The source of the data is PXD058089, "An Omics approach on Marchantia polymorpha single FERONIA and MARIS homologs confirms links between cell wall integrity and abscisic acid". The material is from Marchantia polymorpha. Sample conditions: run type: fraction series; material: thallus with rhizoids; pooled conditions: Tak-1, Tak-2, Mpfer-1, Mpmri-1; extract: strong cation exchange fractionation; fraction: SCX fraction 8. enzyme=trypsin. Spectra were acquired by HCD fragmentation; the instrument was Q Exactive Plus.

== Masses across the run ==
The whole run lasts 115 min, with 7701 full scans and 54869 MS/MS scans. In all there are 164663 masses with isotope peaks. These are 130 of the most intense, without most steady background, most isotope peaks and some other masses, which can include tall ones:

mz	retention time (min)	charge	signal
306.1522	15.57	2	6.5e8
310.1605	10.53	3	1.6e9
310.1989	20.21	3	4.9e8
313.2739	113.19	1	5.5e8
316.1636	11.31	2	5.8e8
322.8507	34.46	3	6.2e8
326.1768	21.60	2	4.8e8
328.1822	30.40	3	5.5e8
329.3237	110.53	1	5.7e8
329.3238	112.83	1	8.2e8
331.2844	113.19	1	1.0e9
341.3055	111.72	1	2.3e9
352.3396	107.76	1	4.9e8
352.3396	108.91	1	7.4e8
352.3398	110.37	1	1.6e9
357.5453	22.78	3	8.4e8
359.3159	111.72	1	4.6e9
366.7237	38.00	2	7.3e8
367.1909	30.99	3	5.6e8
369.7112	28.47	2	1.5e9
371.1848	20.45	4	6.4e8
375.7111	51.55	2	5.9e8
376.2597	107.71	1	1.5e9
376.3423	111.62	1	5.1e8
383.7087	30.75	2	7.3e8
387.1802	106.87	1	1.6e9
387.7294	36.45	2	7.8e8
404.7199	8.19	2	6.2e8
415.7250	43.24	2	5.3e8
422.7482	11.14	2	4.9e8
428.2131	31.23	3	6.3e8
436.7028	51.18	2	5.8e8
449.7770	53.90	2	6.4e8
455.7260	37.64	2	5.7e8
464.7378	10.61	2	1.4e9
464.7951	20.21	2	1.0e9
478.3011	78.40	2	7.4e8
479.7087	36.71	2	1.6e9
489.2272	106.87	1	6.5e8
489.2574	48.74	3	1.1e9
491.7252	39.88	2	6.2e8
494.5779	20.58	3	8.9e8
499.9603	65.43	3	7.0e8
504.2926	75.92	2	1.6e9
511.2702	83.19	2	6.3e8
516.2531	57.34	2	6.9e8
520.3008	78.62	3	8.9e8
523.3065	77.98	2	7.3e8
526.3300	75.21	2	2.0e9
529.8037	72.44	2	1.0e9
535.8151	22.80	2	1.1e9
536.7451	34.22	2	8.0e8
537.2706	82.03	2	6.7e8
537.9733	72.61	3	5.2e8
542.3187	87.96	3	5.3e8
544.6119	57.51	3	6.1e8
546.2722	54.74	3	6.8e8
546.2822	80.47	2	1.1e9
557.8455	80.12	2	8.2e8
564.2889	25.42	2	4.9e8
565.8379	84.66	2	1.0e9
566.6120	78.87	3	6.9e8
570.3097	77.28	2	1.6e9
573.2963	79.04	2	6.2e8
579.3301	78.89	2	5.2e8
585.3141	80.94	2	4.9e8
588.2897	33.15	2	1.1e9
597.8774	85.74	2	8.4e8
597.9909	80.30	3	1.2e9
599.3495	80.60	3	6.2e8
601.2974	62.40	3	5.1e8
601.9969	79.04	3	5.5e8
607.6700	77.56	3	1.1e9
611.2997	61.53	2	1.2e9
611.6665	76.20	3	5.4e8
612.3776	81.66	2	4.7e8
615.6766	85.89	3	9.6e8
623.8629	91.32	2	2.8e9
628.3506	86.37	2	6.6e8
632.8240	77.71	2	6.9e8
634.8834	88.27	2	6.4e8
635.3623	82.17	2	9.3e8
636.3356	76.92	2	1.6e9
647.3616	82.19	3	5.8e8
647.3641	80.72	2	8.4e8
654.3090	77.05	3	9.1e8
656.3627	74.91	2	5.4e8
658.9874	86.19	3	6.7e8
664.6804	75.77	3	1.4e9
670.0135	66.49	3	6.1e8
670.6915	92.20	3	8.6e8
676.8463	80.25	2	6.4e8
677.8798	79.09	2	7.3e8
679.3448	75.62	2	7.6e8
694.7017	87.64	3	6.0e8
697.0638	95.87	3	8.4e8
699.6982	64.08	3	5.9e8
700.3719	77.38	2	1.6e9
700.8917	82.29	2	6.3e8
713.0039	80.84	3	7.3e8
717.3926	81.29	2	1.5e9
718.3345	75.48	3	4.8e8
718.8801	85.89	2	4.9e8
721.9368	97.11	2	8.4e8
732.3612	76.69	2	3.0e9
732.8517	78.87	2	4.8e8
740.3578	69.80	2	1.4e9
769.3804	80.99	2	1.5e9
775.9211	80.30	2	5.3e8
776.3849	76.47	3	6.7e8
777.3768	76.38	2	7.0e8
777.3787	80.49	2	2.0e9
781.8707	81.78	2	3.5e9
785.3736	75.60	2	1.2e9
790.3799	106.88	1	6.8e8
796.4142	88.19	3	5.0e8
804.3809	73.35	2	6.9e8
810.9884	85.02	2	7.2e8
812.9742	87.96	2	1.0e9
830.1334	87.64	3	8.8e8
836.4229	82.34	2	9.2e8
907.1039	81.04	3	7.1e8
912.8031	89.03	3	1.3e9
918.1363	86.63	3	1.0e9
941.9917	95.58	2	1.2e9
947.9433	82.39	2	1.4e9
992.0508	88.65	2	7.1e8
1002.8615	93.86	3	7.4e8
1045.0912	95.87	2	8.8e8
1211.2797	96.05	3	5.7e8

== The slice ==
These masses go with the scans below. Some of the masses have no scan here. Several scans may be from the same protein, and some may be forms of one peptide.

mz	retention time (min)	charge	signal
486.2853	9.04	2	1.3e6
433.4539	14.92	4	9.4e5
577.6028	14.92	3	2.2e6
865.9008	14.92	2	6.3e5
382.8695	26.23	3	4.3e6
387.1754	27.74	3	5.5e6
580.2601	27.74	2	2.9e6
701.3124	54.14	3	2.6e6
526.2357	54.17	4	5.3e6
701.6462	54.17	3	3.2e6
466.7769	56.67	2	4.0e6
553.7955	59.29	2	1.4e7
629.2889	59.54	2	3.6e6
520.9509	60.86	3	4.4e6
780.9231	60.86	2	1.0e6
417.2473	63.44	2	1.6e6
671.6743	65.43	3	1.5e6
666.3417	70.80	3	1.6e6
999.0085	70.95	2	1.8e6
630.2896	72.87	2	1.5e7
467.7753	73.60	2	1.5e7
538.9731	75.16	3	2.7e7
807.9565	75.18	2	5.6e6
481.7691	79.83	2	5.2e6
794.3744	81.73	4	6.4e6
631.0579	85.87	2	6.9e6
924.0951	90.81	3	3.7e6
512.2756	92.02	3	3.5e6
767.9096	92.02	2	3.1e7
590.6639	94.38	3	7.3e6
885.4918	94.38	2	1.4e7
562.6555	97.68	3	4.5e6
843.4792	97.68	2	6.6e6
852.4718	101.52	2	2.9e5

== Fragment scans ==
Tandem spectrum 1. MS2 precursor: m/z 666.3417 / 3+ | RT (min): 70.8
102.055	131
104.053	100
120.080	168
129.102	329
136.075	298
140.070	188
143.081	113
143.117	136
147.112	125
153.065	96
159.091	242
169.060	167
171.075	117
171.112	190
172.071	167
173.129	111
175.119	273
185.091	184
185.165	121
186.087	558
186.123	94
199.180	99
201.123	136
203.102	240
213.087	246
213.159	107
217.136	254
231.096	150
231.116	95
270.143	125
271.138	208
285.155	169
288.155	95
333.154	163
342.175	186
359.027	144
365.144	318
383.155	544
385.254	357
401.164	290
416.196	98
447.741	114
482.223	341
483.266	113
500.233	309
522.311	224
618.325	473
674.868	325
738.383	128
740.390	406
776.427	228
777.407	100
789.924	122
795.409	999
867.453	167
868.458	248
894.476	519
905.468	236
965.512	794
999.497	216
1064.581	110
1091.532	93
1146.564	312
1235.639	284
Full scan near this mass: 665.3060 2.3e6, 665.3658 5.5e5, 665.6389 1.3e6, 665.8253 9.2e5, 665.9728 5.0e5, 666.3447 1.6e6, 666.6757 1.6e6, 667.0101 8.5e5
Top candidate: ETSTVMIGNVAVGSEHPIR
Certainty: very high, 99%
Source protein: 4-hydroxy-3-methylbut-2-en-1-yl diphosphate synthase (ferredoxin), chloroplastic (AXG93_4874s1380, A0A176WGN2)
Peaks accounted for:
y_1: 175.119
y_3: 385.254
y_4: 522.311
y_6: 738.383
y_7: 795.409
y_8: 894.476
y_8^2: 447.741
y_9: 965.512
y_10: 1064.581
y_12: 1235.639
y_12^2: 618.325
y_13^2: 674.868
y_14^2: 740.390
y_15^2: 789.924
b_2: 231.096
b_2-H2O: 213.087
b_4-H2O: 401.164
b_5-H2O: 500.233
a_1: 102.055
a_2: 203.102
int(IG-CO): 143.117
int(IG): 171.112
int(GN): 172.071
int(TV-CO): 173.129
int(TV): 201.123
int(VM): 231.116
int(STV-H2O): 270.143
int(GNV): 271.138
int(IGN): 285.155
int(STV): 288.155
int(GNVA): 342.175
int(MIGN): 416.196
imm M: 104.053

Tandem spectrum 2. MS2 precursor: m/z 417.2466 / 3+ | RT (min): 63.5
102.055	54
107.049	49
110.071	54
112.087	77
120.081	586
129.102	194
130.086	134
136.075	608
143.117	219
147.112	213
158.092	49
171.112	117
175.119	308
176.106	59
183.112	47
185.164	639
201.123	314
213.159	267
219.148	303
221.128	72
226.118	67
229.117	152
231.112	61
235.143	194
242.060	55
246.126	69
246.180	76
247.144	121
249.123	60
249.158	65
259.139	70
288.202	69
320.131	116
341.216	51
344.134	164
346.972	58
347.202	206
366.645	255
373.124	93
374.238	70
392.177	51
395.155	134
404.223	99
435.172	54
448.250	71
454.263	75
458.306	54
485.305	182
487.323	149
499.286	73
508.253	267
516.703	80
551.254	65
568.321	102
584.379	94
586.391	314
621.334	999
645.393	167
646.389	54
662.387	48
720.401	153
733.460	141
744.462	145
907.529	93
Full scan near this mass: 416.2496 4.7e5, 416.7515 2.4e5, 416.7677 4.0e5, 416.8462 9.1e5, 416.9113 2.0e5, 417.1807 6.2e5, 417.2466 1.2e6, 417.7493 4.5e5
Top candidate: IDLYVGKDVVK selected as M+1
Certainty: high, 95%
Source protein: 4-hydroxy-3-methylbut-2-en-1-yl diphosphate synthase (ferredoxin), chloroplastic (AXG93_4874s1380, A0A176WGN2)
Peaks accounted for:
y_1: 147.112
y_2: 246.180
y_6: 645.393
y_7: 744.462
y_8: 907.529
y_8^2: 454.263
y_10^2: 568.321
b_2: 229.117
y_1-H2O: 129.102
y_1-NH3: 130.086
a_2: 201.123
imm Y: 136.075

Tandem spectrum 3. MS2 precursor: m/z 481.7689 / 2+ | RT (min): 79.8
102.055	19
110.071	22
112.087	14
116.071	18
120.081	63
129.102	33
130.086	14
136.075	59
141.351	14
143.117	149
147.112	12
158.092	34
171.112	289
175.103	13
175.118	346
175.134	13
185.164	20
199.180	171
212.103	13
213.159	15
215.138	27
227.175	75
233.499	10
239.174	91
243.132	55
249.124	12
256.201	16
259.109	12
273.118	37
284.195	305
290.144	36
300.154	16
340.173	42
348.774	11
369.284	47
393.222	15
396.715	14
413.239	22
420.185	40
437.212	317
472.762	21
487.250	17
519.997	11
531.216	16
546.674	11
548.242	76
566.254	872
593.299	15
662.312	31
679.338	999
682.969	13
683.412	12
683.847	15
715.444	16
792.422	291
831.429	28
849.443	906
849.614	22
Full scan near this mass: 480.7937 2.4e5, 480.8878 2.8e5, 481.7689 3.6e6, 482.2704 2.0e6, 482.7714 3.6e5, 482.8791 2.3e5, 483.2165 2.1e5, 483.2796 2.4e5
Top candidate: LGLLEFDR
Certainty: very high, 99%
Source protein: P-type Ca(2+) transporter (AXG93_2139s1060, A0A176WLQ4)
Peaks accounted for:
y_1: 175.118
y_2: 290.144
y_3: 437.212
y_4: 566.254
y_5: 679.338
y_5^2: 340.173
y_6: 792.422
y_6^2: 396.715
y_7: 849.443
b_2: 171.112
b_3: 284.195
y_1-NH3: 158.092
y_2-NH3: 273.118
y_3-NH3: 420.185
y_4-H2O: 548.242
y_5-NH3: 662.312
y_7-H2O: 831.429
a_2: 143.117
a_3: 256.201
p-H2O^2: 472.762
int(LL-CO): 199.180
int(LE-CO): 215.138
int(LL): 227.175
int(LE): 243.132
int(GLLE): 413.239
imm E: 102.055
imm R-NH3: 112.087
imm F: 120.081

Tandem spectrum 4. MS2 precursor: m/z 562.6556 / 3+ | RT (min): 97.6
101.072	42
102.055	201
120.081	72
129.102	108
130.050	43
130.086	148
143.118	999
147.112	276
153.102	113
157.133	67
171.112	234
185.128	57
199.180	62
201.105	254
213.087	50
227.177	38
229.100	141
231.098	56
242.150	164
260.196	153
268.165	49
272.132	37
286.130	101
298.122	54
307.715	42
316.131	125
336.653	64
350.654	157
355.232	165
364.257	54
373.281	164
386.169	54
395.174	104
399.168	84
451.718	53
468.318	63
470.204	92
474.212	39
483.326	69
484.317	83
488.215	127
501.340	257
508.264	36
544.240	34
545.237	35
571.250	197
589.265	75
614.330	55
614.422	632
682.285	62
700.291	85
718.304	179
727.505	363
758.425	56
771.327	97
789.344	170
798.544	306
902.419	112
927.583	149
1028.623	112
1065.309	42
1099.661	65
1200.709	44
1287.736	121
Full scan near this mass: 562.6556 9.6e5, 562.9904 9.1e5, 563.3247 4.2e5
Top candidate: GIPMSTATEALIQLIK
Certainty: very high, 99%
Source protein: 4-hydroxy-3-methylbut-2-en-1-yl diphosphate synthase (ferredoxin), chloroplastic (AXG93_4874s1380, A0A176WGN2)
Peaks accounted for:
y_1: 147.112
y_2: 260.196
y_3: 373.281
y_4: 501.340
y_5: 614.422
y_5^2: 307.715
y_6: 727.505
y_6^2: 364.257
y_7: 798.544
y_8: 927.583
y_9: 1028.623
y_10: 1099.661
y_11: 1200.709
y_12: 1287.736
y_14^2: 758.425
b_2: 171.112
b_3: 268.165
y_1-H2O: 129.102
y_1-NH3: 130.086
y_4-H2O: 483.326
y_4-NH3: 484.317
b_2-H2O: 153.102
a_2: 143.118
int(AL-CO): 157.133
int(AL): 185.128
int(LI-CO): 199.180
int(PM-CO): 201.105
int(TE-H2O): 213.087
int(LI): 227.177
int(PM): 229.100
int(TE): 231.098
int(IQ): 242.150
int(PMS-H2O): 298.122
int(PMS): 316.131
int(LIQ): 355.232
int(LIQL): 468.318
int(PMSTA): 488.215
int(PMSTAT): 589.265
imm Q: 101.072
imm E: 102.055

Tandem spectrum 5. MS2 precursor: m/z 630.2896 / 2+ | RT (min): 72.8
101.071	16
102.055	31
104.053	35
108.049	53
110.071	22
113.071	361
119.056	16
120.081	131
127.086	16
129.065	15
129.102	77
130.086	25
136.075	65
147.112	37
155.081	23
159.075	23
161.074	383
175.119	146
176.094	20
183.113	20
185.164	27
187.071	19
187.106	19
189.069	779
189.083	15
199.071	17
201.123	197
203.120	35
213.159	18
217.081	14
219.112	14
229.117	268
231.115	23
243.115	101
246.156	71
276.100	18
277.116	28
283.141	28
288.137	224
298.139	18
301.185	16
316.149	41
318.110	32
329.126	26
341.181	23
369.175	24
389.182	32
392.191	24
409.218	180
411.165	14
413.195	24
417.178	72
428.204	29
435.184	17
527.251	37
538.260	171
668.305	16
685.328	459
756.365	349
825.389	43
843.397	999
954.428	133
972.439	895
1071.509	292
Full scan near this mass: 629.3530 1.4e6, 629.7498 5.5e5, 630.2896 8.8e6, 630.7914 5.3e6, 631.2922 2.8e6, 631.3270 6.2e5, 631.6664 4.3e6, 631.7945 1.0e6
Top candidate: GMVESAFEYAR
Certainty: very high, 99%
Source protein: 4-hydroxy-3-methylbut-2-en-1-yl diphosphate synthase (ferredoxin), chloroplastic (AXG93_4874s1380, A0A176WGN2)
Peaks accounted for:
y_1: 175.119
y_2: 246.156
y_3: 409.218
y_4: 538.260
y_5: 685.328
y_6: 756.365
y_7: 843.397
y_8: 972.439
y_9: 1071.509
b_2: 189.069
b_3: 288.137
b_4: 417.178
y_3-NH3: 392.191
y_5-NH3: 668.305
y_7-H2O: 825.389
y_7-H2O^2: 413.195
y_8-H2O: 954.428
y_9-H2O^2: 527.251
a_2: 161.074
a_4: 389.182
int(SA): 159.075
int(ES-H2O): 199.071
int(VE-CO): 201.123
int(MV-CO): 203.120
int(ES): 217.081
int(AF): 219.112
int(VE): 229.117
int(MV): 231.115
int(FE): 277.116
int(VES-H2O): 298.139
int(VES): 316.149
int(ESAF): 435.184
imm E: 102.055
imm M: 104.053
imm F: 120.081
imm Y: 136.075

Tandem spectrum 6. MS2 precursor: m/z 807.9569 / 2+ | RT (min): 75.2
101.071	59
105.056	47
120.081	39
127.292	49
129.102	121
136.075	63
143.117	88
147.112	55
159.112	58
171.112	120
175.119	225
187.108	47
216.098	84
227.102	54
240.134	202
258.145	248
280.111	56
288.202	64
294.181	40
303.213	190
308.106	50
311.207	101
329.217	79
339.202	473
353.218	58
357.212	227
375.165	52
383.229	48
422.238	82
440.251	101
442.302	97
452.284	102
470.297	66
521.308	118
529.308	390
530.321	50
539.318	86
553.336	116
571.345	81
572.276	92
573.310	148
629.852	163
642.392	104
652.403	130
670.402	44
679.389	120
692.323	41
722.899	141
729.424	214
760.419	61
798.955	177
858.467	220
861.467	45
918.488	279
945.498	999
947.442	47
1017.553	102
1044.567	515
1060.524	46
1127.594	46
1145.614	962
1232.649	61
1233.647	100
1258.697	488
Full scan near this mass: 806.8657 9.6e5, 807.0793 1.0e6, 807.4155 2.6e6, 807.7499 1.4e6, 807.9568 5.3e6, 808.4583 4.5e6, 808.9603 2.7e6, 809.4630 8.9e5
Top candidate: GLSVLTVSESLPEKR
Certainty: very high, 99%
Source protein: Rho termination factor-like N-terminal domain-containing protein (AXG93_960s1000, A0A176VIC5)
Peaks accounted for:
y_1: 175.119
y_2: 303.213
y_4: 529.308
y_5: 642.392
y_6: 729.424
y_7: 858.467
y_8: 945.498
y_9: 1044.567
y_10: 1145.614
y_10^2: 573.310
y_11: 1258.697
y_11^2: 629.852
y_12^2: 679.389
y_13^2: 722.899
b_2: 171.112
b_3: 258.145
b_4: 357.212
b_5: 470.297
b_6: 571.345
y_10-H2O: 1127.594
b_3-H2O: 240.134
b_4-H2O: 339.202
b_5-H2O: 452.284
b_6-H2O: 553.336
b_7-H2O: 652.403
a_2: 143.117
a_4: 329.217
a_5: 442.302
p-H2O^2: 798.955
int(SV-CO): 159.112
int(SV): 187.108
int(PE): 227.102

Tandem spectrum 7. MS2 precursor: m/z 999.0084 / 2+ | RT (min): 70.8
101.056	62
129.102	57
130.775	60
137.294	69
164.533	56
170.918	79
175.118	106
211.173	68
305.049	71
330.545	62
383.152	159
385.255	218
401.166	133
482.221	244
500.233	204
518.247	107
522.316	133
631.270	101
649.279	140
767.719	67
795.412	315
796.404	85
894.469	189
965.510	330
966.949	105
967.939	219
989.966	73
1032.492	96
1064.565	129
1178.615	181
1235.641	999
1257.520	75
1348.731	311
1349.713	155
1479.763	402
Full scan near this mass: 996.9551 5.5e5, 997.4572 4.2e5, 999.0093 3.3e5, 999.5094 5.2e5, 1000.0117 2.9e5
Same neutral mass as scan 1, in a different charge state and at about the same time. Recurring here: that scan's y_1, y_3, y_4, y_7, y_8, y_9, y_10 and y_12.
Top candidate: ETSTVMIGNVAVGSEHPIR
Certainty: very high, 99%
Source protein: 4-hydroxy-3-methylbut-2-en-1-yl diphosphate synthase (ferredoxin), chloroplastic (AXG93_4874s1380, A0A176WGN2)
Peaks accounted for:
y_1: 175.118
y_3: 385.255
y_4: 522.316
y_7: 795.412
y_8: 894.469
y_9: 965.510
y_10: 1064.565
y_11: 1178.615
y_12: 1235.641
y_13: 1348.731
y_14: 1479.763
b_5: 518.247
b_6: 649.279
b_10: 1032.492
b_4-H2O: 401.166
b_5-H2O: 500.233
b_6-H2O: 631.270

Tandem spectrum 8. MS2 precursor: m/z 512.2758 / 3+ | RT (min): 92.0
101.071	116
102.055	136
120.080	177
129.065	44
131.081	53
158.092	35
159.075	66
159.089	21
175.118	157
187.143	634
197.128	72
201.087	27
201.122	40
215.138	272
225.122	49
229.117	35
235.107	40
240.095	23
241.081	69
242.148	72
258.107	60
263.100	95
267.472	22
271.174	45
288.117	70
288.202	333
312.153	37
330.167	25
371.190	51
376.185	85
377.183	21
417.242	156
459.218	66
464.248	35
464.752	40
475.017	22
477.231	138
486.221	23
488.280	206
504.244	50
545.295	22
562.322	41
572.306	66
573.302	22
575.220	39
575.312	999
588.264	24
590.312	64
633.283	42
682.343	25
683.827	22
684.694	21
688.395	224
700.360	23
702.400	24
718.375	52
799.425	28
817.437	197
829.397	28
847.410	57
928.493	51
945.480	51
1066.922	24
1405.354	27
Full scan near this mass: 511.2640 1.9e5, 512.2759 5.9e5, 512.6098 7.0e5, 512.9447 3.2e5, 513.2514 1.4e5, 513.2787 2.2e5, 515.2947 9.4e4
Top candidate: TLFDLQEISAEIR
Certainty: very high, 99%
Source protein: 4-hydroxy-3-methylbut-2-en-1-yl diphosphate synthase (ferredoxin), chloroplastic (AXG93_4874s1380, A0A176WGN2)
Peaks accounted for:
y_1: 175.118
y_2: 288.202
y_3: 417.242
y_4: 488.280
y_5: 575.312
y_6: 688.395
y_7: 817.437
b_2: 215.138
b_4: 477.231
b_5: 590.312
b_6: 718.375
b_7: 847.410
y_1-NH3: 158.092
y_2-NH3: 271.174
y_7-H2O: 799.425
y_8-H2O^2: 464.248
b_2-H2O: 197.128
b_4-H2O: 459.218
b_5-H2O: 572.306
b_6-H2O: 700.360
b_7-H2O: 829.397
a_2: 187.143
a_5: 562.322
int(SA-CO): 131.081
int(SA): 159.075
int(AE): 201.087
int(IS): 201.122
int(DL): 229.117
int(FD-CO): 235.107
int(QE-H2O): 240.095
int(LQ): 242.148
int(QE): 258.107
int(FD): 263.100
int(SAE): 288.117
int(EIS-H2O): 312.153
int(EIS): 330.167
int(LQE): 371.190
int(LFD): 376.185
int(FDLQ): 504.244
imm Q: 101.071
imm E: 102.055
imm F: 120.080
y_8-H2O^2 M+1: 464.752

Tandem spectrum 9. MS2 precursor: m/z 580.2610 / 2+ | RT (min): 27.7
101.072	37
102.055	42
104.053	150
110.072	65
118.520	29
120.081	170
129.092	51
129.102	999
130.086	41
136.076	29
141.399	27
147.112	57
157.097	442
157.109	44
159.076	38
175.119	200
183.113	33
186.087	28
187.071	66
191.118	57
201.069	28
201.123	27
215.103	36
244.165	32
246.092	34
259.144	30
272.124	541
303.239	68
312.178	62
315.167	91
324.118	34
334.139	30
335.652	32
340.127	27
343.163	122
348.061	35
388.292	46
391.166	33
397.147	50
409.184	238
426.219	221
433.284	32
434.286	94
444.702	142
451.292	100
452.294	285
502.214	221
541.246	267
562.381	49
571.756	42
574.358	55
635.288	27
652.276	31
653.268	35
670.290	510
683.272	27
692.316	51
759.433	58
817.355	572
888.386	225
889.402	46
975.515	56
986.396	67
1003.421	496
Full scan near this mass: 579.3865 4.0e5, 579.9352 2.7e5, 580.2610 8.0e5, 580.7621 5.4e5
Top candidate: GVDAFEDNHR
Certainty: very high, 99%
Source protein: 4-hydroxy-3-methylbut-2-en-1-yl diphosphate synthase (ferredoxin), chloroplastic (AXG93_4874s1380, A0A176WGN2)
Peaks accounted for:
y_1: 175.119
y_2: 312.178
y_3: 426.219
y_4: 541.246
y_5: 670.290
y_5^2: 335.652
y_6: 817.355
y_6^2: 409.184
y_7: 888.386
y_7^2: 444.702
y_8: 1003.421
y_8^2: 502.214
b_2: 157.097
b_3: 272.124
b_4: 343.163
y_1-H2O: 157.109
y_5-H2O: 652.276
y_5-NH3: 653.268
y_8-NH3: 986.396
a_2: 129.102
a_4: 315.167
int(DA-CO): 159.076
int(DA): 187.071
int(VD): 215.103
int(DAF): 334.139
imm E: 102.055
imm H: 110.072
imm F: 120.081

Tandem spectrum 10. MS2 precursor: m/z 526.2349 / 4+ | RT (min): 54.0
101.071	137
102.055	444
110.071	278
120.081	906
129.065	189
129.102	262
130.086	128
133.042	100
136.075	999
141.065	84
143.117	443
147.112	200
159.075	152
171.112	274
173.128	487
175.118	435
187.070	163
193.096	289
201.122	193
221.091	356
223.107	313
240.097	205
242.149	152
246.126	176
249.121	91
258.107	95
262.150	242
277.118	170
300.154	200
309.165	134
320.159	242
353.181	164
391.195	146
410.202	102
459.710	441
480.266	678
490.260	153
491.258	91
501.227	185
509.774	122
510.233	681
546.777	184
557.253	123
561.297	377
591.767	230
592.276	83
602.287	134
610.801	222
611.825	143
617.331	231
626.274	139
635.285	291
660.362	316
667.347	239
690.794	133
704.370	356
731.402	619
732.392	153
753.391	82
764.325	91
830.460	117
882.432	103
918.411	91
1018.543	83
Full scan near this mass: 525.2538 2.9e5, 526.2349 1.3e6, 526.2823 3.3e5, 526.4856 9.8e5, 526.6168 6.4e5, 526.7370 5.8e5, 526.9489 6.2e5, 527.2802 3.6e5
Top candidate: EQLGEFESYTGEDHPAHR
Certainty: very high, 99%
Source protein: P-type Ca(2+) transporter (AXG93_2139s1060, A0A176WLQ4)
Peaks accounted for:
y_1: 175.118
y_4: 480.266
y_5^2: 309.165
y_8: 918.411
y_8^2: 459.710
y_9^2: 510.233
y_10^2: 591.767
y_11^2: 635.285
b_2: 258.107
b_5: 557.253
y_9-H2O^2: 501.227
y_11-H2O^2: 626.274
y_12-H2O^2: 690.794
y_13-H2O^2: 764.325
b_2-H2O: 240.097
b_3-H2O: 353.181
b_4-H2O: 410.202
a_1: 102.055
int(TG-H2O): 141.065
int(LG-CO): 143.117
int(TG): 159.075
int(LG): 171.112
int(GE): 187.070
int(QL): 242.149
int(EF-CO): 249.121
int(EF): 277.118
int(LGE): 300.154
imm Q: 101.071
imm H: 110.071
imm F: 120.081
imm Y: 136.075

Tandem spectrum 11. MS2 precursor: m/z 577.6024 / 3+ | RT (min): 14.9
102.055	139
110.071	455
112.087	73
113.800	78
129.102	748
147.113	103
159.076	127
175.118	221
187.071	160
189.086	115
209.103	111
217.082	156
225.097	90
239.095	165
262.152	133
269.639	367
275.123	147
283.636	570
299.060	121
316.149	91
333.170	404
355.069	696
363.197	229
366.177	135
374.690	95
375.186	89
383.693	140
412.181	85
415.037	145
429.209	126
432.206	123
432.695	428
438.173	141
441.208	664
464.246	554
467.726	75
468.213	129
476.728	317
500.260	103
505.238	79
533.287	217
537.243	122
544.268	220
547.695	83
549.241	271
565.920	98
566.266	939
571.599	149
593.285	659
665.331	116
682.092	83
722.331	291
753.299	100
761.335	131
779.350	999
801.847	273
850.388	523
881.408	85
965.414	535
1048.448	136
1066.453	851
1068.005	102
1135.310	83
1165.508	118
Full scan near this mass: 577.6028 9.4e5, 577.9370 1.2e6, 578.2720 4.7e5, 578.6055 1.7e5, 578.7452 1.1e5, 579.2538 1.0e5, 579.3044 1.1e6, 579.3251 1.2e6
Top candidate: KNDAHVTDAGEETTSR
Certainty: very high, 99%
Source protein: Rho termination factor-like N-terminal domain-containing protein (AXG93_960s1000, A0A176VIC5)
Peaks accounted for:
y_1: 175.118
y_2: 262.152
y_3: 363.197
y_4: 464.246
y_5: 593.285
y_6: 722.331
y_7: 779.350
y_8: 850.388
y_9: 965.414
y_10: 1066.453
y_15^2: 801.847
b_4: 429.209
b_5: 566.266
b_5^2: 283.636
b_6: 665.331
b_6^2: 333.170
b_7^2: 383.693
b_8: 881.408
b_8^2: 441.208
b_9^2: 476.728
b_10^2: 505.238
y_7-H2O: 761.335
y_10-H2O: 1048.448
b_4-NH3: 412.181
b_5-NH3: 549.241
b_5-NH3^2: 275.123
b_7-H2O^2: 374.690
b_7-NH3^2: 375.186
b_8-H2O^2: 432.206
b_8-NH3^2: 432.695
b_9-H2O^2: 467.726
b_9-NH3^2: 468.213
p-H2O^3: 571.599
int(DA-CO): 159.076
int(DA): 187.071
int(TS): 189.086
int(AH): 209.103
int(TD): 217.082
int(VTD): 316.149
int(NDAH): 438.173
imm E: 102.055
imm H: 110.071
imm R-NH3: 112.087

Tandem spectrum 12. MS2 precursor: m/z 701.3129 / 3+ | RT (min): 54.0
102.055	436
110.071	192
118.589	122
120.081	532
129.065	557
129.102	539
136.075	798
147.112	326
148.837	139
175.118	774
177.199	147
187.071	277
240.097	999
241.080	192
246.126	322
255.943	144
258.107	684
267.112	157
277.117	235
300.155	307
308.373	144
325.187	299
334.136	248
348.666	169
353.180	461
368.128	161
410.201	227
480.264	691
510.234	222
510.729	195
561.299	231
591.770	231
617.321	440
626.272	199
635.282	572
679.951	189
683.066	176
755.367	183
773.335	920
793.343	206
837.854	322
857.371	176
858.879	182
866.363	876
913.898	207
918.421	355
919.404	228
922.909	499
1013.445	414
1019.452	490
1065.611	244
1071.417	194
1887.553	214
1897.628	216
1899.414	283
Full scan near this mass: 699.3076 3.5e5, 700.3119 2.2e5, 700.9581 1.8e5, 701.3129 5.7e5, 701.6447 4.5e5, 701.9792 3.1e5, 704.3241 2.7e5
Same neutral mass as scan 10, at another charge and at about the same time. Recurring here: that scan's b_2, y_1, y_4, y_8, y_9^2, y_10^2 and y_11^2.
Top candidate: EQLGEFESYTGEDHPAHR
Certainty: very high, 99%
Source protein: P-type Ca(2+) transporter (AXG93_2139s1060, A0A176WLQ4)
Peaks accounted for:
y_1: 175.118
y_4: 480.264
y_5: 617.321
y_8: 918.421
y_9: 1019.452
y_9^2: 510.234
y_10^2: 591.770
y_11^2: 635.282
y_13^2: 773.335
y_14^2: 837.854
y_15^2: 866.363
y_16^2: 922.909
b_2: 258.107
y_11-H2O^2: 626.272
y_15-H2O^2: 857.371
y_16-H2O^2: 913.898
b_2-H2O: 240.097
b_2-NH3: 241.080
b_3-H2O: 353.180
b_4-H2O: 410.201
a_1: 102.055
int(GE): 187.071
int(EF): 277.117
int(LGE): 300.155
int(GEF): 334.136
imm H: 110.071
imm F: 120.081
imm Y: 136.075

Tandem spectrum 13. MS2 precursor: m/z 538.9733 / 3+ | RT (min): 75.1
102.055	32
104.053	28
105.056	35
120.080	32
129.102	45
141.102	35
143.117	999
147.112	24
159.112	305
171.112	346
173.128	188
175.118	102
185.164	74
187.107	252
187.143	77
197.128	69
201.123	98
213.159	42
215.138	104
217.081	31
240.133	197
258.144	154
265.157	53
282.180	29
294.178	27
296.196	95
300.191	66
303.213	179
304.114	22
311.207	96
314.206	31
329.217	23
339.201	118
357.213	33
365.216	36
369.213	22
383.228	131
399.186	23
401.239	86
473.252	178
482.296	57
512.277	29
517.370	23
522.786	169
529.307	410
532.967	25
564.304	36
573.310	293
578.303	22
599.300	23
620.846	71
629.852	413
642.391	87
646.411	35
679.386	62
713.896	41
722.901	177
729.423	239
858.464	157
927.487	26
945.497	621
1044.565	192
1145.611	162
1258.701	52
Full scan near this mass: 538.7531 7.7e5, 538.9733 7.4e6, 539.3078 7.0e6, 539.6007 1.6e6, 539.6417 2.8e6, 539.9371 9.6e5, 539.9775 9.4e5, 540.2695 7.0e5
The same neutral mass as scan 6, in a different charge state and at about the same time. The peaks in common include scan 6's y_8, y_9, y_10, y_10^2, y_11, y_11^2, y_12^2 and y_13^2.
Top candidate: GLSVLTVSESLPEKR
Certainty: very high, 99%
Source protein: Rho termination factor-like N-terminal domain-containing protein (AXG93_960s1000, A0A176VIC5)
Peaks accounted for:
y_1: 175.118
y_2: 303.213
y_4: 529.307
y_4^2: 265.157
y_5: 642.391
y_6: 729.423
y_6^2: 365.216
y_7: 858.464
y_8: 945.497
y_8^2: 473.252
y_9: 1044.565
y_9^2: 522.786
y_10: 1145.611
y_10^2: 573.310
y_11: 1258.701
y_11^2: 629.852
y_12^2: 679.386
y_13^2: 722.901
b_2: 171.112
b_3: 258.144
b_4: 357.213
y_4-NH3: 512.277
y_8-H2O: 927.487
y_10-H2O^2: 564.304
y_11-H2O^2: 620.846
y_13-H2O^2: 713.896
b_3-H2O: 240.133
b_4-H2O: 339.201
a_2: 143.117
a_4: 329.217
p-H2O^3: 532.967
int(SV-CO): 159.112
int(LS-CO): 173.128
int(VL-CO): 185.164
int(SV): 187.107
int(LT-CO): 187.143
int(LT-H2O): 197.128
int(LS): 201.123
int(VL): 213.159
int(LT): 215.138
int(SE): 217.081
int(LSV-H2O): 282.180
int(VLT-H2O): 296.196
int(LSV): 300.191
int(SES): 304.114
int(VLT): 314.206
int(SVLT): 401.239
imm E: 102.055

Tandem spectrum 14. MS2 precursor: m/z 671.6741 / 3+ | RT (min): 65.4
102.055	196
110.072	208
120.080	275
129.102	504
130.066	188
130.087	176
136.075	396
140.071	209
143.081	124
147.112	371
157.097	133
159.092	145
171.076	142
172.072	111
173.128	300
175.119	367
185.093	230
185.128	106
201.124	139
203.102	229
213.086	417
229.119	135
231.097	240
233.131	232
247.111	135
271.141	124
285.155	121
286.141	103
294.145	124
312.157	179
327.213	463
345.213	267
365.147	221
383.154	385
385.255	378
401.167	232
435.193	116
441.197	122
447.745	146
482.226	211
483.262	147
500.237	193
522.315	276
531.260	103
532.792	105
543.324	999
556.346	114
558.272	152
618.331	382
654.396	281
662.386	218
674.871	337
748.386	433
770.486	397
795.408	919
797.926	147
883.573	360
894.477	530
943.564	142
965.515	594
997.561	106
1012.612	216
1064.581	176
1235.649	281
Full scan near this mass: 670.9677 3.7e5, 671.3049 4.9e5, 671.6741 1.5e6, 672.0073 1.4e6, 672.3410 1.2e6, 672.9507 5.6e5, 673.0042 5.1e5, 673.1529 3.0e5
Compared with scan 1, this peptide measures about 16.00 Da heavier. The peaks in common include that scan's y_7, y_8, y_8^2, y_9, y_10, y_12, y_12^2 and y_13^2. Shifted by that mass, divided by the ion's charge: that scan's y_14^2 to 748.386, y_15^2 to 797.926.
Top candidate: ETSTVM(ox)IGNVAVGSEHPIR
Certainty: very high, 99%
Source protein: 4-hydroxy-3-methylbut-2-en-1-yl diphosphate synthase (ferredoxin), chloroplastic (AXG93_4874s1380, A0A176WGN2)
Peaks accounted for:
y_1: 175.119
y_3: 385.255
y_4: 522.315
y_7: 795.408
y_8: 894.477
y_8^2: 447.745
y_9: 965.515
y_9^2: 483.262
y_10: 1064.581
y_10^2: 532.792
y_12: 1235.649
y_12^2: 618.331
y_13^2: 674.871
y_14^2: 748.386
y_15^2: 797.926
b_2: 231.097
b_2-H2O: 213.086
b_4-H2O: 401.167
b_5-H2O: 500.237
a_1: 102.055
a_2: 203.102
int(VG-CO): 129.102
int(VG): 157.097
int(GN): 172.072
int(TV-CO): 173.128
int(TV): 201.124
int(VM(ox)): 247.111
int(GNV): 271.141
int(IGN): 285.155
int(STVM(ox)): 435.193
imm H: 110.072

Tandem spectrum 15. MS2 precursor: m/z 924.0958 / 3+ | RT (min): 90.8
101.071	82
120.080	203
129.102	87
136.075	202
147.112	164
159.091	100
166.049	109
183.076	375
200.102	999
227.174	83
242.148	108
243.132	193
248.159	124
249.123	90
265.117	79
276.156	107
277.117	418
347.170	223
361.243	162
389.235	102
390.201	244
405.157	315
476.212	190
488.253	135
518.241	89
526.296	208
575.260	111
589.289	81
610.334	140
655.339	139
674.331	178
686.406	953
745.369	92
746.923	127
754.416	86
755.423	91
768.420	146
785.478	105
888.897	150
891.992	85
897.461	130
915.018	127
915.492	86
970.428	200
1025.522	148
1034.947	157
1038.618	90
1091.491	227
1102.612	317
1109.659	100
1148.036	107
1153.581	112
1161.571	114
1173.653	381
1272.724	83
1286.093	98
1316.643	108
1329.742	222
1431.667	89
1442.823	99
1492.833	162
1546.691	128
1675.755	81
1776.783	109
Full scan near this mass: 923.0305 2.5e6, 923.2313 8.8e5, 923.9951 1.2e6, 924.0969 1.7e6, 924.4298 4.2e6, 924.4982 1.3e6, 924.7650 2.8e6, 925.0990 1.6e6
Top candidate: AQFEILEYTEDDYQQELEHIEK
Certainty: very high, 99%
Source protein: 4-hydroxy-3-methylbut-2-en-1-yl diphosphate synthase (ferredoxin), chloroplastic (AXG93_4874s1380, A0A176WGN2)
Peaks accounted for:
y_1: 147.112
y_2: 276.156
y_3: 389.235
y_4: 526.296
y_5: 655.339
y_6: 768.420
y_7: 897.461
y_8: 1025.522
y_9: 1153.581
y_10: 1316.643
y_11: 1431.667
y_12: 1546.691
y_14: 1776.783
y_14^2: 888.897
y_15^2: 970.428
y_16^2: 1034.947
y_17^2: 1091.491
y_18^2: 1148.036
y_20^2: 1286.093
b_2: 200.102
b_3: 347.170
b_4: 476.212
y_1-H2O: 129.102
b_2-NH3: 183.076
int(IL): 227.174
int(EI): 243.132
int(FE-CO): 249.123
int(YT): 265.117
int(FE): 277.117
int(FEI): 390.201
imm Q: 101.071
imm F: 120.080
imm Y: 136.075

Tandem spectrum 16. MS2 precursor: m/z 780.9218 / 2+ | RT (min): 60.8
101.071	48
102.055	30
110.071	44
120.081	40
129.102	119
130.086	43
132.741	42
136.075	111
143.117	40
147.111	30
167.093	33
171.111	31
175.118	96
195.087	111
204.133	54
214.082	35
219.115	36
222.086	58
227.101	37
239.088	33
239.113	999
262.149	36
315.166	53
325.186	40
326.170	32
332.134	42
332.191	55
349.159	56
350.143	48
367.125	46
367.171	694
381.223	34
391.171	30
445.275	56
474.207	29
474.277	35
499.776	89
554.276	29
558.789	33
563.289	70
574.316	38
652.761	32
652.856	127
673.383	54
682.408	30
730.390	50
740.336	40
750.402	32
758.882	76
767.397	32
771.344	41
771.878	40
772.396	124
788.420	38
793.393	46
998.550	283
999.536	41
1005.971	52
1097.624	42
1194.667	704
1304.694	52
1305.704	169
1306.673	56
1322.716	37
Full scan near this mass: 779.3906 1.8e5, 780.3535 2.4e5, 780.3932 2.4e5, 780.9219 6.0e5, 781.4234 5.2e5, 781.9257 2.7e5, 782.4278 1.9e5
Top candidate: THQPVPLDVELQGK
Certainty: very high, 99%
Source protein: P-type Ca(2+) transporter (AXG93_2139s1060, A0A176WLQ4)
Peaks accounted for:
y_1: 147.111
y_2: 204.133
y_3: 332.191
y_4: 445.275
y_5: 574.316
y_6: 673.383
y_7: 788.420
y_9: 998.550
y_9^2: 499.776
y_10: 1097.624
y_11: 1194.667
y_12: 1322.716
y_13^2: 730.390
b_2: 239.113
b_3: 367.171
b_5: 563.289
b_10^2: 558.789
y_1-H2O: 129.102
y_1-NH3: 130.086
y_3-NH3: 315.166
y_12-NH3: 1305.704
y_12-H2O^2: 652.856
b_3-H2O: 349.159
b_3-NH3: 350.143
p-NH3^2: 772.396
int(QPV): 325.186
int(PLD): 326.170
int(PLDVE): 554.276
imm Q: 101.071
imm E: 102.055
imm H: 110.071

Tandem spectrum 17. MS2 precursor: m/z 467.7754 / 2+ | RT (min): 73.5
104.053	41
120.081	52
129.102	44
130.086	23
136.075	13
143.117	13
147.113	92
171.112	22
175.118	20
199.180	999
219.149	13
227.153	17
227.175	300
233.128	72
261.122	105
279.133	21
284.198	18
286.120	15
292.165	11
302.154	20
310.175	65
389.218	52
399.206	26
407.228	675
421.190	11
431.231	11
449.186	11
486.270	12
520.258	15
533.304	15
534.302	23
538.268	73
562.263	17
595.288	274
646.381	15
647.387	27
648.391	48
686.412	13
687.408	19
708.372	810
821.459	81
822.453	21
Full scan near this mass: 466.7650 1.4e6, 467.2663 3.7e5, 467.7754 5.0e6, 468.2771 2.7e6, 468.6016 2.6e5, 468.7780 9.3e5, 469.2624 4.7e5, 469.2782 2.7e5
Top candidate: LIIGMPYK
Certainty: very high, 99%
Source protein: 4-hydroxy-3-methylbut-2-en-1-yl diphosphate synthase (ferredoxin), chloroplastic (AXG93_4874s1380, A0A176WGN2)
Peaks accounted for:
y_1: 147.113
y_2: 310.175
y_3: 407.228
y_4: 538.268
y_5: 595.288
y_6: 708.372
y_7: 821.459
b_2: 227.175
y_1-H2O: 129.102
y_1-NH3: 130.086
y_2-H2O: 292.165
y_3-H2O: 389.218
y_4-H2O: 520.258
y_4-NH3^2: 261.122
a_2: 199.180
int(IG-CO): 143.117
int(IG): 171.112
int(IIG): 284.198
int(GMP): 286.120
int(IGM): 302.154
int(IGMP): 399.206
int(GMPY): 449.186
imm M: 104.053
imm Y: 136.075

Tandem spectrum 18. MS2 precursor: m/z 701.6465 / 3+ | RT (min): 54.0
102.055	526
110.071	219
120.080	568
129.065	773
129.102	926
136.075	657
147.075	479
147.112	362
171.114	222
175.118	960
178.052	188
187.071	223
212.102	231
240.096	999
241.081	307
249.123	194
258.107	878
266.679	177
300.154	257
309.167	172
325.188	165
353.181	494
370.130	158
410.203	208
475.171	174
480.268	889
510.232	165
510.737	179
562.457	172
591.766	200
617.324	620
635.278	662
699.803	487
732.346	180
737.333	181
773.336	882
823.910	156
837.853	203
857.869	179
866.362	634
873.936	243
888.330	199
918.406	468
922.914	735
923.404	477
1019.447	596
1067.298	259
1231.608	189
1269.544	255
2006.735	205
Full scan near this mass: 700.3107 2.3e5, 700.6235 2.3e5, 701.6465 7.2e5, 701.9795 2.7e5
Top candidate: EQLGEFESYTGEDHPAHR selected as M+1
Certainty: very high, 99%
Source protein: P-type Ca(2+) transporter (AXG93_2139s1060, A0A176WLQ4)
Peaks accounted for:
y_1: 175.118
y_4: 480.268
y_5: 617.324
y_5^2: 309.167
y_6: 732.346
y_8: 918.406
y_9: 1019.447
y_9^2: 510.232
y_10^2: 591.766
y_11: 1269.544
y_11^2: 635.278
y_12^2: 699.803
y_13^2: 773.336
y_14^2: 837.853
y_15^2: 866.362
y_16^2: 922.914
b_2: 258.107
y_15-NH3^2: 857.869
b_2-H2O: 240.096
b_2-NH3: 241.081
b_3-H2O: 353.181
b_4-H2O: 410.203
a_1: 102.055
int(GE): 187.071
int(LGE): 300.154
imm H: 110.071
imm F: 120.080
imm Y: 136.075
y_9^2 M+1: 510.737

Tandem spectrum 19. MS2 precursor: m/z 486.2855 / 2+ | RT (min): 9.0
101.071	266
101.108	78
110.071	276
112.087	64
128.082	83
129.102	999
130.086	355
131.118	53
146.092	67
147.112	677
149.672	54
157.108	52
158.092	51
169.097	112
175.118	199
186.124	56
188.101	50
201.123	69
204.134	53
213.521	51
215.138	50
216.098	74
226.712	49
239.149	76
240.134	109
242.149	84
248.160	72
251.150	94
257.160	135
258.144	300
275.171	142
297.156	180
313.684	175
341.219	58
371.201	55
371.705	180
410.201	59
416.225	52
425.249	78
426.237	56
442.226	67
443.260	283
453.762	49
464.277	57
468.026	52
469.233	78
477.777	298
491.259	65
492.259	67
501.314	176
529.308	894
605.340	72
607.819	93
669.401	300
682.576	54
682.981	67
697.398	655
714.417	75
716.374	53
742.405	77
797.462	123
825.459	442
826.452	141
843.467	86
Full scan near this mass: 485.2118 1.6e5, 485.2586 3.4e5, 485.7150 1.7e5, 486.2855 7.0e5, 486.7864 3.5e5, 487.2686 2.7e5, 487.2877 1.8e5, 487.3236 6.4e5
Top candidate: RTGTLPAQK
Certainty: very high, 99%
Source protein: 4-hydroxy-3-methylbut-2-en-1-yl diphosphate synthase (ferredoxin), chloroplastic (AXG93_4874s1380, A0A176WGN2)
Peaks accounted for:
y_1: 147.112
y_2: 275.171
y_4: 443.260
y_7: 714.417
b_4: 416.225
b_5: 529.308
b_6^2: 313.684
b_7: 697.398
b_8: 825.459
y_1-H2O: 129.102
y_1-NH3: 130.086
y_2-H2O: 257.160
y_2-NH3: 258.144
y_4-H2O: 425.249
y_4-NH3: 426.237
a_5: 501.314
a_7: 669.401
a_8: 797.462
int(PA): 169.097
int(TL): 215.138
int(PAQ): 297.156
imm Q: 101.071
imm K: 101.108
imm R-NH3: 112.087

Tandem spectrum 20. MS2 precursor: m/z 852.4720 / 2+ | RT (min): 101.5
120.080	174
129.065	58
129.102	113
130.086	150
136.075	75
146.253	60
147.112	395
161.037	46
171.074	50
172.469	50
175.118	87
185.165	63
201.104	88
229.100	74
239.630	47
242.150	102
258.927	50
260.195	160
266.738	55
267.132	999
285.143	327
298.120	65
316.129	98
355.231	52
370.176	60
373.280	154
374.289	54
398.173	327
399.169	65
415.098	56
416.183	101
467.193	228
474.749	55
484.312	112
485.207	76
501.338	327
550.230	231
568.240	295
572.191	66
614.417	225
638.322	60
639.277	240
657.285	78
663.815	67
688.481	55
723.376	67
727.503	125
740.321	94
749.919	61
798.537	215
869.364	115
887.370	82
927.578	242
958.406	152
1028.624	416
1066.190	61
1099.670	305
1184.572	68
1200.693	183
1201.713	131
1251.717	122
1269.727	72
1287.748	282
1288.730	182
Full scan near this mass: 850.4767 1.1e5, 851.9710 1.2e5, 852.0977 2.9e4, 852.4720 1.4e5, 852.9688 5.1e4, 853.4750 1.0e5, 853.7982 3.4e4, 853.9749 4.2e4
Top candidate: GIPM(ox)STATEALIQLIK selected as M+2
Certainty: high, 85%
Source protein: 4-hydroxy-3-methylbut-2-en-1-yl diphosphate synthase (ferredoxin), chloroplastic (AXG93_4874s1380, A0A176WGN2)
Peaks accounted for:
y_1: 147.112
y_2: 260.195
y_3: 373.280
y_4: 501.338
y_5: 614.417
y_6: 727.503
y_7: 798.537
y_8: 927.578
y_9: 1028.624
y_10: 1099.670
y_11: 1200.693
y_12: 1287.748
y_1-H2O: 129.102
y_1-NH3: 130.086
y_4-NH3: 484.312
y_12-H2O: 1269.727
int(LIQ): 355.231

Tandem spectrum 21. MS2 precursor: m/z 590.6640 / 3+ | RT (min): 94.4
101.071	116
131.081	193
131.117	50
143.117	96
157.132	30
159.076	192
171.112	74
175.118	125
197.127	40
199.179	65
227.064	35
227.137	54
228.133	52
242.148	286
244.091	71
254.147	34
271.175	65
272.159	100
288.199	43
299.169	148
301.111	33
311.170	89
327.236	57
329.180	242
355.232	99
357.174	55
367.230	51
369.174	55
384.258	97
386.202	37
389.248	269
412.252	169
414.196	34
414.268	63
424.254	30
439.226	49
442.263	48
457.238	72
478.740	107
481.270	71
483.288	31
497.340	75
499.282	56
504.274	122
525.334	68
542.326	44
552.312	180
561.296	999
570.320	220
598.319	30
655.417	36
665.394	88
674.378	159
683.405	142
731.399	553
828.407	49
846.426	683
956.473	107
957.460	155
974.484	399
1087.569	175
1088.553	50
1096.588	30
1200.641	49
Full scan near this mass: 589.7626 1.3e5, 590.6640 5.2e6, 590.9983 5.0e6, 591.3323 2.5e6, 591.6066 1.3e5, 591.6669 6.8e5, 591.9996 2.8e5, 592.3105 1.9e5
Top candidate: SAIGIGALLQDGLGDTIR
Certainty: very high, 99%
Source protein: 4-hydroxy-3-methylbut-2-en-1-yl diphosphate synthase (ferredoxin), chloroplastic (AXG93_4874s1380, A0A176WGN2)
Peaks accounted for:
y_1: 175.118
y_2: 288.199
y_3: 389.248
y_4: 504.274
y_5: 561.296
y_6: 674.378
y_7: 731.399
y_8: 846.426
y_9: 974.484
y_10: 1087.569
y_11: 1200.641
b_2: 159.076
b_3: 272.159
b_4: 329.180
b_5: 442.263
b_6: 499.282
b_7: 570.320
b_8: 683.405
b_12: 1096.588
y_2-NH3: 271.175
y_9-H2O: 956.473
y_9-NH3: 957.460
y_9-H2O^2: 478.740
b_3-H2O: 254.147
b_4-H2O: 311.170
b_5-H2O: 424.254
b_6-H2O: 481.270
b_7-H2O: 552.312
b_8-H2O: 665.394
a_2: 131.081
a_5: 414.268
a_7: 542.326
int(IG-CO): 143.117
int(IG): 171.112
int(GIG): 228.133
int(LQ): 242.148
int(QD): 244.091
int(GIGA): 299.169
int(QDG): 301.111
int(LLQ): 355.232
int(LQD): 357.174
int(LQDG): 414.196
imm Q: 101.071

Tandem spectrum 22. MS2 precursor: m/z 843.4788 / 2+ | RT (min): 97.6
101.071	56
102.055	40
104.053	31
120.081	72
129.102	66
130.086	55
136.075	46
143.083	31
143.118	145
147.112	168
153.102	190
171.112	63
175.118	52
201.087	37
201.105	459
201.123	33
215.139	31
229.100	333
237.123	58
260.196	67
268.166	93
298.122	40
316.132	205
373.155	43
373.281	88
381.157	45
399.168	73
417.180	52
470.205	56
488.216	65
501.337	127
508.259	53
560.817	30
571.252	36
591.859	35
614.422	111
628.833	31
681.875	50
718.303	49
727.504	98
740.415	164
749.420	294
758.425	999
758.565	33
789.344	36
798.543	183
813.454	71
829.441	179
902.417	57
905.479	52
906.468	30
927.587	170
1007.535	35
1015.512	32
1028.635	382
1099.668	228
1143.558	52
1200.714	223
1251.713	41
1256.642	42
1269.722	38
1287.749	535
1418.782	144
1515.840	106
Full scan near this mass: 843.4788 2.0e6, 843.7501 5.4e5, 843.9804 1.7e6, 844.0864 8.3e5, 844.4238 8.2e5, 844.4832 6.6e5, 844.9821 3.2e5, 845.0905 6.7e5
Same neutral mass as scan 4, in a different charge state and at about the same time. Shared peaks include that scan's y_6, y_7, y_8, y_9, y_10, y_11, y_12 and y_14^2.
Top candidate: GIPMSTATEALIQLIK
Certainty: very high, 99%
Source protein: 4-hydroxy-3-methylbut-2-en-1-yl diphosphate synthase (ferredoxin), chloroplastic (AXG93_4874s1380, A0A176WGN2)
Peaks accounted for:
y_1: 147.112
y_2: 260.196
y_3: 373.281
y_4: 501.337
y_5: 614.422
y_6: 727.504
y_7: 798.543
y_8: 927.587
y_9: 1028.635
y_10: 1099.668
y_11: 1200.714
y_12: 1287.749
y_13: 1418.782
y_14: 1515.840
y_14^2: 758.425
b_2: 171.112
b_3: 268.166
y_1-H2O: 129.102
y_1-NH3: 130.086
y_11-H2O^2: 591.859
y_14-H2O^2: 749.420
b_2-H2O: 153.102
a_2: 143.118
int(EA): 201.087
int(PM-CO): 201.105
int(PM): 229.100
int(PMS-H2O): 298.122
int(PMS): 316.132
int(PMST): 417.180
int(PMSTA): 488.216
imm Q: 101.071
imm E: 102.055
imm M: 104.053

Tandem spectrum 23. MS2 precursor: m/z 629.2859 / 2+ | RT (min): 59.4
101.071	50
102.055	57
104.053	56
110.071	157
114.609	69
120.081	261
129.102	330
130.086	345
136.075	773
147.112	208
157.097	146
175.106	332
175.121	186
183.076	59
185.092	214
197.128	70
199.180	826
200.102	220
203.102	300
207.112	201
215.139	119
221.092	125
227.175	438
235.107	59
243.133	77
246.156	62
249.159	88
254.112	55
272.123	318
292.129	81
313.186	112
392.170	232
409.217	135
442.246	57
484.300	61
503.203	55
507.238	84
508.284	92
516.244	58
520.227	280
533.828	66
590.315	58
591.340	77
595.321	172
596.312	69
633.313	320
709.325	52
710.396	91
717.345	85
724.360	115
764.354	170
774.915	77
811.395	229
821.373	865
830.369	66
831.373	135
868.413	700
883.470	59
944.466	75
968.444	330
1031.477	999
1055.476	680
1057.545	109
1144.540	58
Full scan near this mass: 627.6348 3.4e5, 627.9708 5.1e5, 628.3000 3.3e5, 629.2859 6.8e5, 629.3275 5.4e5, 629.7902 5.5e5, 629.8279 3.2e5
Top candidate: TTSFGMLQGC(cam)R
Certainty: high, 90%
Source protein: 4-hydroxy-3-methylbut-2-en-1-yl diphosphate synthase (ferredoxin), chloroplastic (AXG93_4874s1380, A0A176WGN2)
Peaks accounted for:
y_1: 175.121
y_3: 392.170
y_4: 520.227
y_5: 633.313
y_6: 764.354
y_7: 821.373
y_8: 968.444
y_9: 1055.476
b_2: 203.102
y_4-NH3: 503.203
b_2-H2O: 185.092
b_3-H2O: 272.123
a_2: 175.106
int(SFG): 292.129
imm Q: 101.071
imm M: 104.053
imm F: 120.081

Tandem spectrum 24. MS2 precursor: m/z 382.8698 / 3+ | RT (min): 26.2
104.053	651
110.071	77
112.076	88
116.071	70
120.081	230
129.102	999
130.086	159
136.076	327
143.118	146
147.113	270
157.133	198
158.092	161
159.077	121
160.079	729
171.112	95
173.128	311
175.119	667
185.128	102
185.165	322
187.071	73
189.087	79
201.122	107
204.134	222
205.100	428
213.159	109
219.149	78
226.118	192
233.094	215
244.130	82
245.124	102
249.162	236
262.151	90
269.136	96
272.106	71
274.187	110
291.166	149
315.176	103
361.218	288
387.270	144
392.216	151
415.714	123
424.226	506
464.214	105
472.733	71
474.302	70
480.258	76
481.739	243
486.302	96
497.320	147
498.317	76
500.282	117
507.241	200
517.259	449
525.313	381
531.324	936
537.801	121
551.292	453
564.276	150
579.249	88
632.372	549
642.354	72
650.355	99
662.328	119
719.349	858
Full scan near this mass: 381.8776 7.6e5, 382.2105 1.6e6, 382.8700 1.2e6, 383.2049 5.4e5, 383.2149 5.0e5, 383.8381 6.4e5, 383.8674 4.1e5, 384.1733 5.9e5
Top candidate: IADKGC(cam)DIVR
Certainty: very high, 99%
Source protein: 4-hydroxy-3-methylbut-2-en-1-yl diphosphate synthase (ferredoxin), chloroplastic (AXG93_4874s1380, A0A176WGN2)
Peaks accounted for:
y_1: 175.119
y_2: 274.187
y_3: 387.270
y_5: 662.328
y_6: 719.349
y_7^2: 424.226
y_8^2: 481.739
y_9^2: 517.259
b_2: 185.128
y_1-NH3: 158.092
y_7-NH3^2: 415.714
y_8-H2O^2: 472.733
a_2: 157.133

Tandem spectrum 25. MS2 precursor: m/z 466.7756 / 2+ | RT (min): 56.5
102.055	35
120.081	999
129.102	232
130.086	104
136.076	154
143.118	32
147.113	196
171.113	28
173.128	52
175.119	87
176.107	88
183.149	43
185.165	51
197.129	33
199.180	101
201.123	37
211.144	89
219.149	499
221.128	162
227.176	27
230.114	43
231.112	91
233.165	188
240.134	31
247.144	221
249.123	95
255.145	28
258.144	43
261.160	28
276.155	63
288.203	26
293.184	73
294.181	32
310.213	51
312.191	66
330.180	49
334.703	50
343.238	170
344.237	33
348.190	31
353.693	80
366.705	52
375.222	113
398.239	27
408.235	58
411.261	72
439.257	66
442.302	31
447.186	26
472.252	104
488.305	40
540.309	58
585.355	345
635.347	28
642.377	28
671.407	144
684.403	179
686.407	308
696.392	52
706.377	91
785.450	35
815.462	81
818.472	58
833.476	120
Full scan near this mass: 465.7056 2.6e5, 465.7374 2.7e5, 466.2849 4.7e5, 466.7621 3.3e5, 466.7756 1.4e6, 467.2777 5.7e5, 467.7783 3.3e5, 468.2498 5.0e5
Top candidate: VFTPLVEK
Certainty: very high, 99%
Source protein: 4-hydroxy-3-methylbut-2-en-1-yl diphosphate synthase (ferredoxin), chloroplastic (AXG93_4874s1380, A0A176WGN2)
Peaks accounted for:
y_1: 147.113
y_2: 276.155
y_3: 375.222
y_4: 488.305
y_5: 585.355
y_5^2: 293.184
y_6: 686.407
y_7: 833.476
b_2: 247.144
b_3: 348.190
y_1-H2O: 129.102
y_1-NH3: 130.086
y_2-H2O: 258.144
y_6-H2O^2: 334.703
y_7-H2O: 815.462
y_7-H2O^2: 408.235
b_3-H2O: 330.180
a_2: 219.149
int(PL-CO): 183.149
int(PL): 211.144
int(FT-CO): 221.128
int(FT-H2O): 231.112
int(FT): 249.123
int(TPL-H2O): 294.181
int(PLV): 310.213
int(TPL): 312.191
int(TPLV): 411.261
int(PLVE): 439.257
imm E: 102.055
imm F: 120.081

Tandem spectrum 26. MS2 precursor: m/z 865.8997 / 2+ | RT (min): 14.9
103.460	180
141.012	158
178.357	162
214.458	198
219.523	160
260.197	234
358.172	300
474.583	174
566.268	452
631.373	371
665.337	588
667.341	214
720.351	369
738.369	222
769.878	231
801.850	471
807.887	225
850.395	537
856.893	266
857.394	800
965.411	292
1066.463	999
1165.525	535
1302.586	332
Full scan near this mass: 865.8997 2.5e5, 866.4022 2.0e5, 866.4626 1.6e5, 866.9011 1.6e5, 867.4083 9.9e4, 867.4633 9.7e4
The same neutral mass as scan 11, at another charge and at about the same time. The peaks in common include scan 11's b_5, b_6, y_8, y_9, y_10 and y_15^2.
Top candidate: KNDAHVTDAGEETTSR
Certainty: high, 90%
Source protein: Rho termination factor-like N-terminal domain-containing protein (AXG93_960s1000, A0A176VIC5)
Peaks accounted for:
y_8: 850.395
y_9: 965.411
y_10: 1066.463
y_11: 1165.525
y_12: 1302.586
y_15^2: 801.850
b_3: 358.172
b_5: 566.268
b_6: 665.337
p-H2O^2: 856.893
p-NH3^2: 857.394

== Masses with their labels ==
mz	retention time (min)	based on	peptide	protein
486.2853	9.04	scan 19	RTGTLPAQK	4-hydroxy-3-methylbut-2-en-1-yl diphosphate synthase (ferredoxin), chloroplastic (A0A176WGN2)
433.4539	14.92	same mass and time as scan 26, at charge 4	KNDAHVTDAGEETTSR	Rho termination factor-like N-terminal domain-containing protein (A0A176VIC5)
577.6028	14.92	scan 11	KNDAHVTDAGEETTSR	Rho termination factor-like N-terminal domain-containing protein (A0A176VIC5)
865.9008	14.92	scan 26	KNDAHVTDAGEETTSR	Rho termination factor-like N-terminal domain-containing protein (A0A176VIC5)
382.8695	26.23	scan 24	IADKGC(cam)DIVR	4-hydroxy-3-methylbut-2-en-1-yl diphosphate synthase (ferredoxin), chloroplastic (A0A176WGN2)
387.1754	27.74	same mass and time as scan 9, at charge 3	GVDAFEDNHR	4-hydroxy-3-methylbut-2-en-1-yl diphosphate synthase (ferredoxin), chloroplastic (A0A176WGN2)
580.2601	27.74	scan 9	GVDAFEDNHR	4-hydroxy-3-methylbut-2-en-1-yl diphosphate synthase (ferredoxin), chloroplastic (A0A176WGN2)
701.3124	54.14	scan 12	EQLGEFESYTGEDHPAHR	P-type Ca(2+) transporter (A0A176WLQ4)
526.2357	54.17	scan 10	EQLGEFESYTGEDHPAHR	P-type Ca(2+) transporter (A0A176WLQ4)
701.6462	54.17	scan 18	EQLGEFESYTGEDHPAHR selected as M+1	P-type Ca(2+) transporter (A0A176WLQ4)
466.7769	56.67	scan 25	VFTPLVEK	4-hydroxy-3-methylbut-2-en-1-yl diphosphate synthase (ferredoxin), chloroplastic (A0A176WGN2)
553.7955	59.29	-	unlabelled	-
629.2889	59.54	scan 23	TTSFGMLQGC(cam)R	4-hydroxy-3-methylbut-2-en-1-yl diphosphate synthase (ferredoxin), chloroplastic (A0A176WGN2)
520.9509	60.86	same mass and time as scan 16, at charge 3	THQPVPLDVELQGK	P-type Ca(2+) transporter (A0A176WLQ4)
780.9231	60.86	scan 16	THQPVPLDVELQGK	P-type Ca(2+) transporter (A0A176WLQ4)
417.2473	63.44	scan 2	IDLYVGKDVVK selected as M+1	4-hydroxy-3-methylbut-2-en-1-yl diphosphate synthase (ferredoxin), chloroplastic (A0A176WGN2)
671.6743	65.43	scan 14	ETSTVM(ox)IGNVAVGSEHPIR	4-hydroxy-3-methylbut-2-en-1-yl diphosphate synthase (ferredoxin), chloroplastic (A0A176WGN2)
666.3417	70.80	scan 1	ETSTVMIGNVAVGSEHPIR	4-hydroxy-3-methylbut-2-en-1-yl diphosphate synthase (ferredoxin), chloroplastic (A0A176WGN2)
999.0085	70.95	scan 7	ETSTVMIGNVAVGSEHPIR	4-hydroxy-3-methylbut-2-en-1-yl diphosphate synthase (ferredoxin), chloroplastic (A0A176WGN2)
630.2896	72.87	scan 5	GMVESAFEYAR	4-hydroxy-3-methylbut-2-en-1-yl diphosphate synthase (ferredoxin), chloroplastic (A0A176WGN2)
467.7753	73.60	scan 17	LIIGMPYK	4-hydroxy-3-methylbut-2-en-1-yl diphosphate synthase (ferredoxin), chloroplastic (A0A176WGN2)
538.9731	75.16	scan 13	GLSVLTVSESLPEKR	Rho termination factor-like N-terminal domain-containing protein (A0A176VIC5)
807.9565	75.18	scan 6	GLSVLTVSESLPEKR	Rho termination factor-like N-terminal domain-containing protein (A0A176VIC5)
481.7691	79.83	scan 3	LGLLEFDR	P-type Ca(2+) transporter (A0A176WLQ4)
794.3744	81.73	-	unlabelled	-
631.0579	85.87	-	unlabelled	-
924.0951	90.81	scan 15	AQFEILEYTEDDYQQELEHIEK	4-hydroxy-3-methylbut-2-en-1-yl diphosphate synthase (ferredoxin), chloroplastic (A0A176WGN2)
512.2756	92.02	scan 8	TLFDLQEISAEIR	4-hydroxy-3-methylbut-2-en-1-yl diphosphate synthase (ferredoxin), chloroplastic (A0A176WGN2)
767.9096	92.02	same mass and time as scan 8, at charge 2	TLFDLQEISAEIR	4-hydroxy-3-methylbut-2-en-1-yl diphosphate synthase (ferredoxin), chloroplastic (A0A176WGN2)
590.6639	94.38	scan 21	SAIGIGALLQDGLGDTIR	4-hydroxy-3-methylbut-2-en-1-yl diphosphate synthase (ferredoxin), chloroplastic (A0A176WGN2)
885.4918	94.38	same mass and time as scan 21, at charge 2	SAIGIGALLQDGLGDTIR	4-hydroxy-3-methylbut-2-en-1-yl diphosphate synthase (ferredoxin), chloroplastic (A0A176WGN2)
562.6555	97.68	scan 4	GIPMSTATEALIQLIK	4-hydroxy-3-methylbut-2-en-1-yl diphosphate synthase (ferredoxin), chloroplastic (A0A176WGN2)
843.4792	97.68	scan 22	GIPMSTATEALIQLIK	4-hydroxy-3-methylbut-2-en-1-yl diphosphate synthase (ferredoxin), chloroplastic (A0A176WGN2)
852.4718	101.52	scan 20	GIPM(ox)STATEALIQLIK selected as M+2	4-hydroxy-3-methylbut-2-en-1-yl diphosphate synthase (ferredoxin), chloroplastic (A0A176WGN2)

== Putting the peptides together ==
- Scans 1, 2, 4, 5, 7, 8, 9, 14, 15, 17, 19, 20, 21, 22, 23, 24 and 25: 13 peptides of 4-hydroxy-3-methylbut-2-en-1-yl diphosphate synthase (ferredoxin), chloroplastic (AXG93_4874s1380, A0A176WGN2). These scans cover residues 96-114, 136-145, 206-235, 266-276, 335-352, 382-391, 399-407, 447-454, 632-642, 659-671, 710-720 and 722-737 of its 750 residues.
- Scans 3, 10, 12, 16 and 18: 3 peptides of P-type Ca(2+) transporter (AXG93_2139s1060, A0A176WLQ4). These scans cover residues 193-206, 497-504 and 577-594 of its 1049 residues.
- Scans 6, 11, 13 and 26: 2 peptides of Rho termination factor-like N-terminal domain-containing protein (AXG93_960s1000, A0A176VIC5). These scans cover residues 127-142 and 787-801 of its 852 residues.